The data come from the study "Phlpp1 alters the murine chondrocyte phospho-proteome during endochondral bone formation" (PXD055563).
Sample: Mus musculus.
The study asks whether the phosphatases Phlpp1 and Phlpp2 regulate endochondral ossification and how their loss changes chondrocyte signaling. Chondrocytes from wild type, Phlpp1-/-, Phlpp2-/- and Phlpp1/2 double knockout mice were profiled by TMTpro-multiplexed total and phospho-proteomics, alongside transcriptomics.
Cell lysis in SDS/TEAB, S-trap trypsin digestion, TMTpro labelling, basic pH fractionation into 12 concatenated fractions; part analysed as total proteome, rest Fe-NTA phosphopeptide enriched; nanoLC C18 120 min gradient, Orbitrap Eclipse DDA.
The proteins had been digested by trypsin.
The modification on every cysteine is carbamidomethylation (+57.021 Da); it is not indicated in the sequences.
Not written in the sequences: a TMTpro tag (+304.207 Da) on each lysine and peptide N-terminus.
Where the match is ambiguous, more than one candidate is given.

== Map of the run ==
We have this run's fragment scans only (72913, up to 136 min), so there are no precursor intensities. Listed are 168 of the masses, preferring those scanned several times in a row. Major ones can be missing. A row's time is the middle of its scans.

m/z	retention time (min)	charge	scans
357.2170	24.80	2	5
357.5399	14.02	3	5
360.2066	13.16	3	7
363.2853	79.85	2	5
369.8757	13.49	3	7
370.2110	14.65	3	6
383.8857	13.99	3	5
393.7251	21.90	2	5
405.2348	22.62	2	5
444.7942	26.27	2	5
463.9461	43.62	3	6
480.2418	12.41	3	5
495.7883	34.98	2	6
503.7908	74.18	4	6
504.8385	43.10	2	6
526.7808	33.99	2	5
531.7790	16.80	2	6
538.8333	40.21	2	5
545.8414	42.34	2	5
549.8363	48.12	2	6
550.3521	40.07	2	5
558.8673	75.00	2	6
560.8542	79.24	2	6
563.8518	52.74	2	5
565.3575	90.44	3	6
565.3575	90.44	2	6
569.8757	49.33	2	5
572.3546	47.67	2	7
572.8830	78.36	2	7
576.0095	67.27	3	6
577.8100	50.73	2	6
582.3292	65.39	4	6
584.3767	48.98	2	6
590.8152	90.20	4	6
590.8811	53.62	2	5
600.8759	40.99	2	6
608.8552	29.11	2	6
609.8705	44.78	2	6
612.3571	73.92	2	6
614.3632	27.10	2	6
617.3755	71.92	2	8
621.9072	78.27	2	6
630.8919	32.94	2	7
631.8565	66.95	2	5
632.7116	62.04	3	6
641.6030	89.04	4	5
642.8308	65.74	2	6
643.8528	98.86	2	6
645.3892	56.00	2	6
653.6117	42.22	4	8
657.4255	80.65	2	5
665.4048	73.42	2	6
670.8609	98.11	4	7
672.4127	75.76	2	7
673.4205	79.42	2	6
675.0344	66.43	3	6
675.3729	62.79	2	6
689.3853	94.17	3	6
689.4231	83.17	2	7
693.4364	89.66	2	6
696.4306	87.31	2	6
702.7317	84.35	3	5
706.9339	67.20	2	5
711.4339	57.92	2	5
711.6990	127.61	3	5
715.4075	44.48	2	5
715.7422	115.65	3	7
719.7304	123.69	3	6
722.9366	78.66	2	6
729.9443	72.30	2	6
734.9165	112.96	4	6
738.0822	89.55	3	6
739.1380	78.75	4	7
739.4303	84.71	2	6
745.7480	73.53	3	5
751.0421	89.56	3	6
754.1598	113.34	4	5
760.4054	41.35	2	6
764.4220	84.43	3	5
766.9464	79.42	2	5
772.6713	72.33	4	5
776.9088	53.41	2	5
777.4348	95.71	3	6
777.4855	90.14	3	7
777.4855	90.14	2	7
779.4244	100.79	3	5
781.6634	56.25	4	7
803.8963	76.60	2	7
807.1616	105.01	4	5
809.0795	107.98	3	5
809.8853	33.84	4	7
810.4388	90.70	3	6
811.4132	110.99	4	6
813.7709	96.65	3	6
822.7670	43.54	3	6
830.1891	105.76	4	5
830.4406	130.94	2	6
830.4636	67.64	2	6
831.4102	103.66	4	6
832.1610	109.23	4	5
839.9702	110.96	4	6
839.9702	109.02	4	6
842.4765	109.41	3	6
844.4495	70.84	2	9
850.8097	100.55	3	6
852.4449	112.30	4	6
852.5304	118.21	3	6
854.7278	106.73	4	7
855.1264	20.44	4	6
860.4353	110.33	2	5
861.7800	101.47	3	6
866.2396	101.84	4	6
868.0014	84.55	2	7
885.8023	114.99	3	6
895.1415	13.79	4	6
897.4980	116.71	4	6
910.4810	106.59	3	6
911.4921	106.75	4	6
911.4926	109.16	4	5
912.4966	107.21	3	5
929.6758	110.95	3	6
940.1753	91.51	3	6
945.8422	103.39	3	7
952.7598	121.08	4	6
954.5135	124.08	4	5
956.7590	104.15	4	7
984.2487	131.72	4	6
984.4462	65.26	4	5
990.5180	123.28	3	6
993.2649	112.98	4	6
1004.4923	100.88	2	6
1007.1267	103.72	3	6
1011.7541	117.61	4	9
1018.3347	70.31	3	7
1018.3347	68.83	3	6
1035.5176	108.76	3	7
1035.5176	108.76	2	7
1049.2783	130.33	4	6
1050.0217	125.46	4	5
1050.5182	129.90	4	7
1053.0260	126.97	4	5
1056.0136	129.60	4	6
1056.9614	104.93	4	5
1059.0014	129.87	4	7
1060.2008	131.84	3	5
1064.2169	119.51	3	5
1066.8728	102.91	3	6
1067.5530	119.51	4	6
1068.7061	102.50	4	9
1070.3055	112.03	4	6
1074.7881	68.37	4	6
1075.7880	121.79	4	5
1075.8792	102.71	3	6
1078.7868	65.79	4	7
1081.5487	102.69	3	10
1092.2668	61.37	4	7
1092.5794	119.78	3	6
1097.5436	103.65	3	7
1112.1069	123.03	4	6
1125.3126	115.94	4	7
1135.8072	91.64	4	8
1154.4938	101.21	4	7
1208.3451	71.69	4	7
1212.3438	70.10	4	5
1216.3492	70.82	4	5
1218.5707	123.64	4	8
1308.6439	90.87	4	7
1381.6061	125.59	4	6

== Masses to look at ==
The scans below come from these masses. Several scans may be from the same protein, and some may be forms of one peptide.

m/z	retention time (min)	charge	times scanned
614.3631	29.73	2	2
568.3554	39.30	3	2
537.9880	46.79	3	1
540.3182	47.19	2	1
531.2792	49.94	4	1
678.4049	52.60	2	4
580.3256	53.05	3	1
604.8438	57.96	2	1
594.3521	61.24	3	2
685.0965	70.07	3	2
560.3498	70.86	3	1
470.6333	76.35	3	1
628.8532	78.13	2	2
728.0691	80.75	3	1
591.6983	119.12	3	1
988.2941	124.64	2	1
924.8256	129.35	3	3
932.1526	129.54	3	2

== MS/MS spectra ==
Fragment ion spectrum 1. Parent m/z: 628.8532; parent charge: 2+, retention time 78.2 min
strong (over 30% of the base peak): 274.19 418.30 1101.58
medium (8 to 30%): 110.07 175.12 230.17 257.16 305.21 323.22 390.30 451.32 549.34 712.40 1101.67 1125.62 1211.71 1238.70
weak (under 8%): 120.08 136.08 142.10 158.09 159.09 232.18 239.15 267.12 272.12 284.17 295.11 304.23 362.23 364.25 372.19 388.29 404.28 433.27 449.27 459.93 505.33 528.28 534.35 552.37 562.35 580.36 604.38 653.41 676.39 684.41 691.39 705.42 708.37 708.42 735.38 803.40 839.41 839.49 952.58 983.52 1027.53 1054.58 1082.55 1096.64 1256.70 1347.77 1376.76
Assignment: IMYVGDVR - high, 99%
Fragment matches:
y1	175.12
y2	274.19
y6	708.37
y7	839.41
b1	418.30
b2	549.34
b3	712.40
b6	983.52
y1-NH3	158.09
y2-NH3	257.16
y3-NH3	372.19
y5-NH3	528.28
a1	390.30
a3	684.41
precursor	1256.70
internal VGD	272.12
Imm-Y	136.08
cleaved tag	305.21

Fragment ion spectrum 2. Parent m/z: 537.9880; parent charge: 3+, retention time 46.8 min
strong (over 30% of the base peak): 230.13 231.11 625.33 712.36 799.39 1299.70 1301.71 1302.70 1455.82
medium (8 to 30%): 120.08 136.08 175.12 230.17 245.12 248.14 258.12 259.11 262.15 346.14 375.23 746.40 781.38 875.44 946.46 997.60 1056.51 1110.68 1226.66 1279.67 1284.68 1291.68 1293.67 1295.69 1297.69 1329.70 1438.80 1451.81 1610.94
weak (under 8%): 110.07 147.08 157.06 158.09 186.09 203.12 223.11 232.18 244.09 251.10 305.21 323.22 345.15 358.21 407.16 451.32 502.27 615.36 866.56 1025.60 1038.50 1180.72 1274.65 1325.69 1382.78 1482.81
Assignment: KEMIAQQR - fairly high, 90%
Fragment matches:
y1	175.12
y4	502.27
y5	615.36
y6	746.40
y7	875.44
b2	866.56
b3	997.60
b4	1110.68
y1-NH3	158.09
cleaved tag	305.21

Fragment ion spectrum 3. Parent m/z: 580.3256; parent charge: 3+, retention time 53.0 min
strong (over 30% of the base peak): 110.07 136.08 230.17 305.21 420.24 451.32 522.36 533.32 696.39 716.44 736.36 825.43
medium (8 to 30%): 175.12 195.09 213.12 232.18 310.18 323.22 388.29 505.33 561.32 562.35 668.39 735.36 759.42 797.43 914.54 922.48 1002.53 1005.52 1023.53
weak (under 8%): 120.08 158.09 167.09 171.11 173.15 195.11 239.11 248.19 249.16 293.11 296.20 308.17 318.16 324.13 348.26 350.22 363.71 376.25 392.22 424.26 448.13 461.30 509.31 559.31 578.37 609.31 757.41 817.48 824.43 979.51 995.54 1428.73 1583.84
Assignment: DLYEPTHGAK - high, 99%
Fragment matches:
y1	451.32
y2	522.36
y4	716.44
y5	817.48
y6	914.54
b1	420.24
b2	533.32
b3	696.39
b4	825.43
b5	922.48
b6	1023.53
b8 2+	609.31
y3-NH3	562.35
b6-H2O	1005.52
a2	505.33
a3	668.39
a4	797.43
a6	995.54
internal HG-CO	167.09
internal HG	195.09
internal TH	239.11
internal YE	293.11
Imm-H	110.07
Imm-Y	136.08
cleaved tag	305.21

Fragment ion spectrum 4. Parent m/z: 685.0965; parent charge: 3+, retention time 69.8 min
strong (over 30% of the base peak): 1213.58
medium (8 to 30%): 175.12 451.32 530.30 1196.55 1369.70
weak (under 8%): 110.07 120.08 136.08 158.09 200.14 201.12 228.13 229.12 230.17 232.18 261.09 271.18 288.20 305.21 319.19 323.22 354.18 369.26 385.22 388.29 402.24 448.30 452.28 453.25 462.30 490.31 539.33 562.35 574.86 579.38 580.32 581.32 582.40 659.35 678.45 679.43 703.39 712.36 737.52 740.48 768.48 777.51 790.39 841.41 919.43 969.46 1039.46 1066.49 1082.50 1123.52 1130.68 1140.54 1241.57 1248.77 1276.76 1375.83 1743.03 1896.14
Assignment: KWPQQVVQK - fairly high, 90%
Fragment matches:
y1	451.32
y2	579.38
y3	678.45
y4	777.51
y7	1130.68
b1	737.52
b1 2+	369.26
b2 2+	462.30
b4 2+	574.86
b5	1276.76
b6	1375.83
y2-NH3	562.35
a5	1248.77
cleaved tag	305.21
Likely also present: FEMEQNLR, charge 2, m/z 685.86; its peaks: y1 175.12, y2 288.20, y3 402.24, y4 530.30, b2 581.32, y5 659.35, b3 712.36, y6 790.39, b4 841.41, y7 919.43, b5 969.46

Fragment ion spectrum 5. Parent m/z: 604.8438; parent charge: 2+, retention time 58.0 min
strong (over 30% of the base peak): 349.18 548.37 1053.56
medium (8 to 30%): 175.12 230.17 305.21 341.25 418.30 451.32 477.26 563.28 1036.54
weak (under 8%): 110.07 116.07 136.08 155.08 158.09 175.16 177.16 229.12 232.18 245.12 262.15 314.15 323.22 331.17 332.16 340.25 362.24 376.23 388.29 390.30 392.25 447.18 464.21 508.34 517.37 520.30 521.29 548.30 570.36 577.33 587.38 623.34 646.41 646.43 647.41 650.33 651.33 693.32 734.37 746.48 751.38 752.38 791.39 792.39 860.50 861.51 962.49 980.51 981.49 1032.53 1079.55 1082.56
Assignment: LVEVDSSR - high, 99%
Fragment matches:
y1	175.12
y2	262.15
y3	349.18
y4	464.21
y5	563.28
y7	791.39
b1	418.30
b2	517.37
b3	646.41
b5	860.50
y1-NH3	158.09
y2-NH3	245.12
y3-H2O	331.17
y3-NH3	332.16
y4-NH3	447.18
a1	390.30
cleaved tag	305.21

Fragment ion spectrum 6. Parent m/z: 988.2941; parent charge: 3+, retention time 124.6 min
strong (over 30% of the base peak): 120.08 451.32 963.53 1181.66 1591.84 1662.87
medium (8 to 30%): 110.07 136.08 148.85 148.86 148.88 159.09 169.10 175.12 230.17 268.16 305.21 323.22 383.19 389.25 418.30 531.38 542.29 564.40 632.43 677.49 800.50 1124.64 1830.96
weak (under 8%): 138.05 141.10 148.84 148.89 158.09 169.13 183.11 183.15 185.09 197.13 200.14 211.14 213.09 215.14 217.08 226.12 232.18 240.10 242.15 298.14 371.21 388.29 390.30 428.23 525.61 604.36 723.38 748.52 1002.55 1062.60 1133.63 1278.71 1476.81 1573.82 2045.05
Assignment: unidentified

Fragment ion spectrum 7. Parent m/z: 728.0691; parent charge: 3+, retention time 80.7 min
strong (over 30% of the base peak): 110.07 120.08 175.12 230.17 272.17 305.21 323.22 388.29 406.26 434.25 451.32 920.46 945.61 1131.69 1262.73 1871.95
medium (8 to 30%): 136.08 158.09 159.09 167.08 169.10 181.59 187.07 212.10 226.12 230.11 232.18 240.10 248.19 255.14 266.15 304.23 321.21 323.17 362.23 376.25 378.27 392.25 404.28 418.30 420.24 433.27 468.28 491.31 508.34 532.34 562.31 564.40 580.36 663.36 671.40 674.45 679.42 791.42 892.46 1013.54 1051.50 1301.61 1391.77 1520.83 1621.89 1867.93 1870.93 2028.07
Assignment: EQTQEMWGALKPR - high, 99%
Fragment matches:
y1	175.12
y2	272.17
y6	945.61
y7	1131.69
y8	1262.73
y9	1391.77
b1	434.25
b2	562.31
b3	663.36
b4	791.42
b5	920.46
b6	1051.50
y1-NH3	158.09
y2-NH3	255.14
a1	406.26
a5	892.46
internal GALK	674.45
Imm-W	159.09
cleaved tag	305.21

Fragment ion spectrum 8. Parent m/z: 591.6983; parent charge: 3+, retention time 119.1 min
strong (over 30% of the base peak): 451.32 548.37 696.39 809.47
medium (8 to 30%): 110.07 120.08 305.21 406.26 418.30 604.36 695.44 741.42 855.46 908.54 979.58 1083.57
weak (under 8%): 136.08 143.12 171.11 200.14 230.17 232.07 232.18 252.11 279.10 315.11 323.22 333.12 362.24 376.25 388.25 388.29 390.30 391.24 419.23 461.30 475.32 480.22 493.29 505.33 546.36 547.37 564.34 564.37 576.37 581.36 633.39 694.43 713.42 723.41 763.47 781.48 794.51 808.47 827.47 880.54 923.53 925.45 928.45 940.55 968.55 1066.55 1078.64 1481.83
Assignment: LYDIVAVFPK - high, 99%
Fragment matches:
y1	451.32
y2	548.37
y3	695.44
y4	794.51
b1	418.30
b2	581.36
b3	696.39
b4	809.47
b5	908.54
b6	979.58
b7	1078.64
a1	390.30
a4	781.48
a5	880.54
internal VA-CO	143.12
internal VA	171.11
internal YD	279.10
Imm-F	120.08
Imm-Y	136.08
cleaved tag	305.21

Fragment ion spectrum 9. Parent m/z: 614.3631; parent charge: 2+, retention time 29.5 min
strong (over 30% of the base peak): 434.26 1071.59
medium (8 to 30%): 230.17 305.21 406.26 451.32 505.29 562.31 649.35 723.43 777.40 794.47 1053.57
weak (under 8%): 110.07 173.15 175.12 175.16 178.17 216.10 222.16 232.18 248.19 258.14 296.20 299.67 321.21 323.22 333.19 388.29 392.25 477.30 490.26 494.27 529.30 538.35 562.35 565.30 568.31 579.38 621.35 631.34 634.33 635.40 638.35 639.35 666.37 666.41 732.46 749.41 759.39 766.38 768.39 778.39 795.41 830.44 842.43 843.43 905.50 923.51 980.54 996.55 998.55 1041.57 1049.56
Assignment: EASGGAK - low, 45%; else EAGSGAK - very low, 20%
The order of two neighbouring residues is in doubt.
Fragment matches for the first candidate:
y1	451.32
y3	579.38
y5	723.43
y6	794.47
b1	434.26
b2	505.29
b4	649.35
b6	777.40
y3-NH3	562.35
b4-H2O	631.34
b6-H2O	759.39
a1	406.26
a2	477.30
a4	621.35
a6	749.41
internal ASG	216.10
cleaved tag	305.21

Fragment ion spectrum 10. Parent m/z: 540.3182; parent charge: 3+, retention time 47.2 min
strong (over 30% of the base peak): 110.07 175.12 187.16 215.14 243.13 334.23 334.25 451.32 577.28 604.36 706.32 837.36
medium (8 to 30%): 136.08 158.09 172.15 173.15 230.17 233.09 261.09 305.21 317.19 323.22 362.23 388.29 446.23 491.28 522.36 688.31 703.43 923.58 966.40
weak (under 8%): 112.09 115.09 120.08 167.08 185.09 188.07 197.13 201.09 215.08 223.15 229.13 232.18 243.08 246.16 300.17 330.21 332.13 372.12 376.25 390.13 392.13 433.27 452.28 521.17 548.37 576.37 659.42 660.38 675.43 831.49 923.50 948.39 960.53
Assignment: GELVQEHAK - high, 99%
Fragment matches:
y1	451.32
y2	522.36
y3	659.42
y3 2+	330.21
b1	362.23
b2	491.28
b3	604.36
b4	703.43
b5	831.49
b6	960.53
a3	576.37
a4	675.43
Imm-H	110.07
cleaved tag	305.21

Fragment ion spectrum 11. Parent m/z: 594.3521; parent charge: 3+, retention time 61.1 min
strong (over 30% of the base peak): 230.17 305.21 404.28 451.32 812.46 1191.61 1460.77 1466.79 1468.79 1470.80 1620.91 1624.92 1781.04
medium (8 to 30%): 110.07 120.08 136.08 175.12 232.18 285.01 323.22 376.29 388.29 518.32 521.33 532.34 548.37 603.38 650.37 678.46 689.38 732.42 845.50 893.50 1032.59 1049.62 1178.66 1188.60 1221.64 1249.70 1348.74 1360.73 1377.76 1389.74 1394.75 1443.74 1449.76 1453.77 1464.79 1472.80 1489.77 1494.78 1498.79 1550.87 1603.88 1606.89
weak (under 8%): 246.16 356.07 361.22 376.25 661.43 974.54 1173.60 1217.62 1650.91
Assignment: VQAELEEARK - high, 99%
Fragment matches:
y1	451.32
y3	678.46
y6	1049.62
y7	1178.66
y8	1249.70
y9	1377.76
y9 2+	689.38
b1	404.28
b2	532.34
b3	603.38
b4	732.42
b5	845.50
b6	974.54
y3-NH3	661.43
y6-NH3	1032.59
y9-NH3	1360.73
a1	376.29
precursor	1781.04
cleaved tag	305.21

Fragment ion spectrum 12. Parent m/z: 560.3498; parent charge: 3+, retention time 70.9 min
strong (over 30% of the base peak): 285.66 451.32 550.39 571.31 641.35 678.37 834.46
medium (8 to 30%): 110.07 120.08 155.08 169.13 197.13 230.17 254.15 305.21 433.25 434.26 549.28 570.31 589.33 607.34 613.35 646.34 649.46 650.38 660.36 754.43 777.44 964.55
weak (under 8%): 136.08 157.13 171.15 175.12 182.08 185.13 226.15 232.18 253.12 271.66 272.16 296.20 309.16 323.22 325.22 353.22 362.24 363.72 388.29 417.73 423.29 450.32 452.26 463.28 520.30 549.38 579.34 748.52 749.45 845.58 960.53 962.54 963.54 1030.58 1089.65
Assignment: GTGSAVGPVVVK - high, 99%
Fragment matches:
y1	451.32
y2	550.39
y3	649.46
y4	748.52
y5	845.58
y5 2+	423.29
b1	362.24
b2	463.28
b3	520.30
b4	607.34
b5	678.37
b6	777.44
b7	834.46
b9	1030.58
b4-H2O	589.33
b5-H2O	660.36
a4	579.34
a5	650.38
a6	749.45
internal VGP	254.15
internal PVV	296.20
internal VGPV	353.22
cleaved tag	305.21

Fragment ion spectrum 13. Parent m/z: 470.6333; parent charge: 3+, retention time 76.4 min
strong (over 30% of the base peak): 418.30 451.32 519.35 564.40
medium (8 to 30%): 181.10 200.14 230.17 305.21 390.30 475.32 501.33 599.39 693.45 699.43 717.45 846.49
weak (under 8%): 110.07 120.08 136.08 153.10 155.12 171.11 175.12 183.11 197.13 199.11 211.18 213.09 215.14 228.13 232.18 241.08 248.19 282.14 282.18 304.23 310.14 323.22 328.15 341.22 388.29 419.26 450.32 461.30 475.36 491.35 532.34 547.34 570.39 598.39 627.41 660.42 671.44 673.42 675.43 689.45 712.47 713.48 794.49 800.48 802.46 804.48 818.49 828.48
Assignment: LTPTELK - high, 99%
Fragment matches:
y1	451.32
y2	564.40
y3	693.45
y4	794.49
b1	418.30
b2	519.35
b4	717.45
b5	846.49
y3-H2O	675.43
b2-H2O	501.33
b3-H2O	598.39
b4-H2O	699.43
b5-H2O	828.48
a1	390.30
a2	491.35
a4	689.45
a5	818.49
internal TP-CO	171.11
internal TP-H2O	181.10
internal TP	199.11
internal PTE-H2O	310.14
internal PTE	328.15
cleaved tag	305.21

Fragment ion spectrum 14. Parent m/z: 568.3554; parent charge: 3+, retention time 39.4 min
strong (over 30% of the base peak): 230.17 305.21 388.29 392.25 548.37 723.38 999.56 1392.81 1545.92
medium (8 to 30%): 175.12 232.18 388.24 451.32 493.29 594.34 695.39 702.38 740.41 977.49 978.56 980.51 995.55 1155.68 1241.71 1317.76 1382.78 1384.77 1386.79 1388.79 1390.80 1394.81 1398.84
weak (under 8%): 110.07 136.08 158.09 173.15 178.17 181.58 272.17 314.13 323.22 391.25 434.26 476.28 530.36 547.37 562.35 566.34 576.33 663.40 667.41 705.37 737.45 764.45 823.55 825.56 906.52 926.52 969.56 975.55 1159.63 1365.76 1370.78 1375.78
Assignment: STTEKPK - high, 99%
Fragment matches:
y1	451.32
y2	548.37
b1	392.25
b2	493.29
b3	594.34
b4	723.38
b5	1155.68
y2-H2O	530.36
b3-H2O	576.33
b4-H2O	705.37
a3	566.34
a4	695.39
precursor-H2O 3+	562.35
internal TEK	663.40
cleaved tag	305.21

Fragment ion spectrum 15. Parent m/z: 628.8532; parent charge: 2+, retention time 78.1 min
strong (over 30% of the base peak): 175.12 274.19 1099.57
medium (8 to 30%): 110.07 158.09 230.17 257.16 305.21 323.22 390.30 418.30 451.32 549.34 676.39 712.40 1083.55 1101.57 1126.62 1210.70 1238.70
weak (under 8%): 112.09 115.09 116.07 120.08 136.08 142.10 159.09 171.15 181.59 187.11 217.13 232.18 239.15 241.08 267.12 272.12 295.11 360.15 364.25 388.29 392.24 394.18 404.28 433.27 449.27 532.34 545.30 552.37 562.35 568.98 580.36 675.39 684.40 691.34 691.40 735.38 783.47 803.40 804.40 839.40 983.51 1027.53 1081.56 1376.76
The same precursor as scan 1 and at about the same time. Recurring here: scan 1's b1, b2, b3, b6, y1, y2 and y7.
Assignment: IMYVGDVR - high, 98%
Fragment matches:
y1	175.12
y2	274.19
y5	545.30
y7	839.40
b1	418.30
b2	549.34
b3	712.40
b6	983.51
y1-NH3	158.09
y2-NH3	257.16
y6-NH3	691.34
a1	390.30
a3	684.40
internal MY-CO	267.12
internal VGD	272.12
internal MY	295.11
internal MYV	394.18
Imm-R-NH3	112.09
Imm-Y	136.08
cleaved tag	305.21

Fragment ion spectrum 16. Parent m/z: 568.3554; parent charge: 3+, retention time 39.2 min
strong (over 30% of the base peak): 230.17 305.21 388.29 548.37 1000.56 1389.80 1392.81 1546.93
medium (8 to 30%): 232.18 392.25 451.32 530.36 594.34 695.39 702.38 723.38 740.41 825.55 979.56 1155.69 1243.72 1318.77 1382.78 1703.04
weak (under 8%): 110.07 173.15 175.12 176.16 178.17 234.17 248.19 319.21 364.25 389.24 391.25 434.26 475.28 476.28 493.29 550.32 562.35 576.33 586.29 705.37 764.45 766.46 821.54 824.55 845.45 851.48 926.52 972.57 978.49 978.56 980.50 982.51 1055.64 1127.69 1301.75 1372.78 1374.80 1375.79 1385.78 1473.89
Same precursor as scan 14 and at about the same time. Recurring here: scan 14's b1, b2, b3, b4, b5, y1 and y2.
Assignment: STTEKPK - high, 99%
Fragment matches:
y1	451.32
y2	548.37
b1	392.25
b2	493.29
b3	594.34
b4	723.38
b5	1155.69
y2-H2O	530.36
b2-H2O	475.28
b3-H2O	576.33
b4-H2O	705.37
a1	364.25
a4	695.39
a5	1127.69
precursor-H2O 3+	562.35
precursor	1703.04
internal TTEK	764.45
cleaved tag	305.21

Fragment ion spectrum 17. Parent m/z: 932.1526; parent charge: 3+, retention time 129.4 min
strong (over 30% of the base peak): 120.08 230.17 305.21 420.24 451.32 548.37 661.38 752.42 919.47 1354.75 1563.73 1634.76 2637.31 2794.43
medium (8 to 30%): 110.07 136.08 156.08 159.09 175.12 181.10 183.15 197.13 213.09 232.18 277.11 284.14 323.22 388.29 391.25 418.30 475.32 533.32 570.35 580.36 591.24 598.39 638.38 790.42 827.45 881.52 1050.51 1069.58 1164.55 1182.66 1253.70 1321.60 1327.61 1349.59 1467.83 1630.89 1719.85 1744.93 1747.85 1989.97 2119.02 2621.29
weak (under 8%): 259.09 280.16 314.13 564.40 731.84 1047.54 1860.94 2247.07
Assignment: DLQEEMNYITAIIEEQPK + a sodium ion in place of a proton (+21.982 Da) (site open) - fairly high, 90%
Fragment matches:
y1	451.32
y2	548.37
y6	1069.58
y7	1182.66
y8	1253.70
y9	1354.75
y10	1467.83
y11	1630.89
y12	1744.93
b1	420.24
b2	533.32
b3	661.38
b4	790.42
b5	919.47
b6	1050.51
b7	1164.55
b8	1327.61
b14	1989.97
b15	2119.02
b16	2247.07
precursor	2794.43
internal EE	259.09
Imm-Y	136.08
cleaved tag	305.21

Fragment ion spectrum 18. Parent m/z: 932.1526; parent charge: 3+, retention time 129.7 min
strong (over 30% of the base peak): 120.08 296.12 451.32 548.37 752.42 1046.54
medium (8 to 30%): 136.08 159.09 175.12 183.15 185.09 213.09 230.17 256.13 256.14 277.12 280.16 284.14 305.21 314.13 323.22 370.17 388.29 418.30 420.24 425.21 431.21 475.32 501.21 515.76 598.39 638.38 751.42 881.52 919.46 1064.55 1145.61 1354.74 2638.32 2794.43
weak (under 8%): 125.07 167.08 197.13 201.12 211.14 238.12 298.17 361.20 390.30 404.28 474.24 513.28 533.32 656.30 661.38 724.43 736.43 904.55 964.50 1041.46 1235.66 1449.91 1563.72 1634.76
The same neutral mass and time as scan 17, whose b2, b3, b5, y2 and y9 are here too. So this is probably the same peptide, though this scan can't settle it alone.
Assignment: unassigned

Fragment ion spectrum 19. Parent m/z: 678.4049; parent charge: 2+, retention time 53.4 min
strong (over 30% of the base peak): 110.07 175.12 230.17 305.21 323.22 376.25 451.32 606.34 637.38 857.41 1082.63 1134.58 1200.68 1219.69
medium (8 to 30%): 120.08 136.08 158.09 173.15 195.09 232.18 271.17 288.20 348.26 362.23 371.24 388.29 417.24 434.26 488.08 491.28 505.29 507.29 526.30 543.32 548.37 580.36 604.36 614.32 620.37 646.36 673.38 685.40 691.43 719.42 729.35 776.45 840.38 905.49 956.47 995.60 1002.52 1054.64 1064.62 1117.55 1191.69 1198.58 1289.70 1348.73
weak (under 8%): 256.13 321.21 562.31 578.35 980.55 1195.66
Assignment: AETIGEK - high, 99%
Fragment matches:
y1	451.32
y2	580.36
y3	637.38
y6	980.55
b1	376.25
b2	505.29
b3	606.34
b4	719.42
b5	776.45
b6	905.49
a1	348.26
a3	578.35
a4	691.43
cleaved tag	305.21

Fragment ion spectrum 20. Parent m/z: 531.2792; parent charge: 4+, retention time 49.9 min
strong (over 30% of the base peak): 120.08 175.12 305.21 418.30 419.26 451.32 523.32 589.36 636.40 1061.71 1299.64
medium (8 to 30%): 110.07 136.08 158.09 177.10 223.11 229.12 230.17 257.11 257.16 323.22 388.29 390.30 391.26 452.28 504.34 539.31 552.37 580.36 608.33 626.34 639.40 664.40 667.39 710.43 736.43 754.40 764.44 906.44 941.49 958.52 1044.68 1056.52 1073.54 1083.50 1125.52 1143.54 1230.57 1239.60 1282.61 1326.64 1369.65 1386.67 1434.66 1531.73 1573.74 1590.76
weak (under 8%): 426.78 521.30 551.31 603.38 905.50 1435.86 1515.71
Assignment: NLGFSPEDREENVRR - high, 99%
Fragment matches:
y1	175.12
y7	958.52
y8	1073.54
y10	1299.64
y11	1386.67
y13	1590.76
b1	419.26
b3	589.36
b4	736.43
y1-NH3	158.09
y7-NH3	941.49
y8-NH3	1056.52
y10-NH3	1282.61
y11-NH3	1369.65
y12-H2O	1515.71
y13-NH3	1573.74
a1	391.26
a2	504.34
Imm-F	120.08
cleaved tag	305.21

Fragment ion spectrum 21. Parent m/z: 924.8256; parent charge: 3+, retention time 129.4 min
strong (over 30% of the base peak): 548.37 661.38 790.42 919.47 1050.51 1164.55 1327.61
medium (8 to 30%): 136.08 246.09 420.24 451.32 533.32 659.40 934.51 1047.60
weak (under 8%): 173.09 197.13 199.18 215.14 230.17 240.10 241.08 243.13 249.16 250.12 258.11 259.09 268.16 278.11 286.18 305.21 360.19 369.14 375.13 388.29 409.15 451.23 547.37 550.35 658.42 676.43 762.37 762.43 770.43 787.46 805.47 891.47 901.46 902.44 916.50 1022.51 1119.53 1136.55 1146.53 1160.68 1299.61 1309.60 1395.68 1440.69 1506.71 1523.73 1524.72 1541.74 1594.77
Compared with scan 17, the neutral mass is about 21.98 Da lighter. The peaks in common include that scan's b3, b4, b5, b6, b7, b8, y1 and y2. Shifted by that mass: that scan's y6 to 1047.60, y7 to 1160.68.
Assignment: DLQEEMNYITAIIEEQPK - high, 99%
Fragment matches:
y1	451.32
y2	548.37
y3	676.43
y4	805.47
y5	934.51
y6	1047.60
y7	1160.68
b1	420.24
b2	533.32
b3	661.38
b4	790.42
b5	919.47
b6	1050.51
b7	1164.55
b8	1327.61
b9	1440.69
b10	1541.74
y3-H2O	658.42
y3-NH3	659.40
y4-H2O	787.46
y5-H2O	916.50
b5-H2O	901.46
b5-NH3	902.44
b7-H2O	1146.53
b8-H2O	1309.60
b10-H2O	1523.73
b10-NH3	1524.72
b11-H2O	1594.77
a4	762.43
a5	891.47
a6	1022.51
a7	1136.55
a8	1299.61
internal TA	173.09
internal IT-H2O	197.13
internal IT	215.14
internal QE-H2O	240.10
internal EE-H2O	241.08
internal IE	243.13
internal MN	246.09
internal NY-CO	250.12
internal QE	258.11
internal EE	259.09
internal ITA-H2O	268.16
internal NY	278.11
internal ITA	286.18
internal EMN	375.13
internal MNY	409.15
Imm-Y	136.08
cleaved tag	305.21

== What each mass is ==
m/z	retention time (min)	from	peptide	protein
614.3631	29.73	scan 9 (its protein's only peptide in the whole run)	EASGGAK (only a guess)	Rgs7bp, if the peptide is right (rests on one peptide)
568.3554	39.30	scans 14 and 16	STTEKPK	Dnmt3a
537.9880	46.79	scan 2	KEMIAQQR	Smndc1
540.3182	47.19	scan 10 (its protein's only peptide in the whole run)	GELVQEHAK	Lpin1 (rests on one peptide)
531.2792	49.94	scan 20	NLGFSPEDREENVRR	Papss1
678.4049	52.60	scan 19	AETIGEK	Hmga2
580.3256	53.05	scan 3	DLYEPTHGAK	Papss1
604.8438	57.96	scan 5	LVEVDSSR	Lmnb2
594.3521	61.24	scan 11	VQAELEEARK	Lmnb2
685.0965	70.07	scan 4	KWPQQVVQK	Hmga2
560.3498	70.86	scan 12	GTGSAVGPVVVK	Fosl2
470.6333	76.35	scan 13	LTPTELK	Papss1
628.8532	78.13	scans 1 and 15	IMYVGDVR	Dnmt3a
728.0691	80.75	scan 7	EQTQEMWGALKPR	Ctbs
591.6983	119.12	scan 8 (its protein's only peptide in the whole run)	LYDIVAVFPK	Rpp30 (rests on one peptide)
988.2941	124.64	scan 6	no label	-
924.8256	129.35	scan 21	DLQEEMNYITAIIEEQPK	Fnta
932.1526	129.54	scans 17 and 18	DLQEEMNYITAIIEEQPK + a sodium ion in place of a proton (+21.982 Da) (site open)	Fnta

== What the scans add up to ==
- Scans 1, 14, 15 and 16: 2 peptides of DNA (cytosine-5)-methyltransferase 3A (Dnmt3a, O88508). These scans cover residues 456-462 and 677-684 of its 908 residues.
- Scans 3, 13 and 20: 3 peptides of Bifunctional 3'-phosphoadenosine 5'-phosphosulfate synthase 1 (Papss1, Q60967). These scans cover residues 98-112, 398-404 and 535-544 of its 624 residues.
- Scans 4 and 19: 2 peptides of High mobility group protein HMGI-C (Hmga2, P52927). These scans cover residues 68-74 and 82-90 of its 108 residues.
- Scans 5 and 11: 2 peptides of Lamin-B2 (Lmnb2, P21619). These scans cover residues 102-111 and 219-226 of its 596 residues.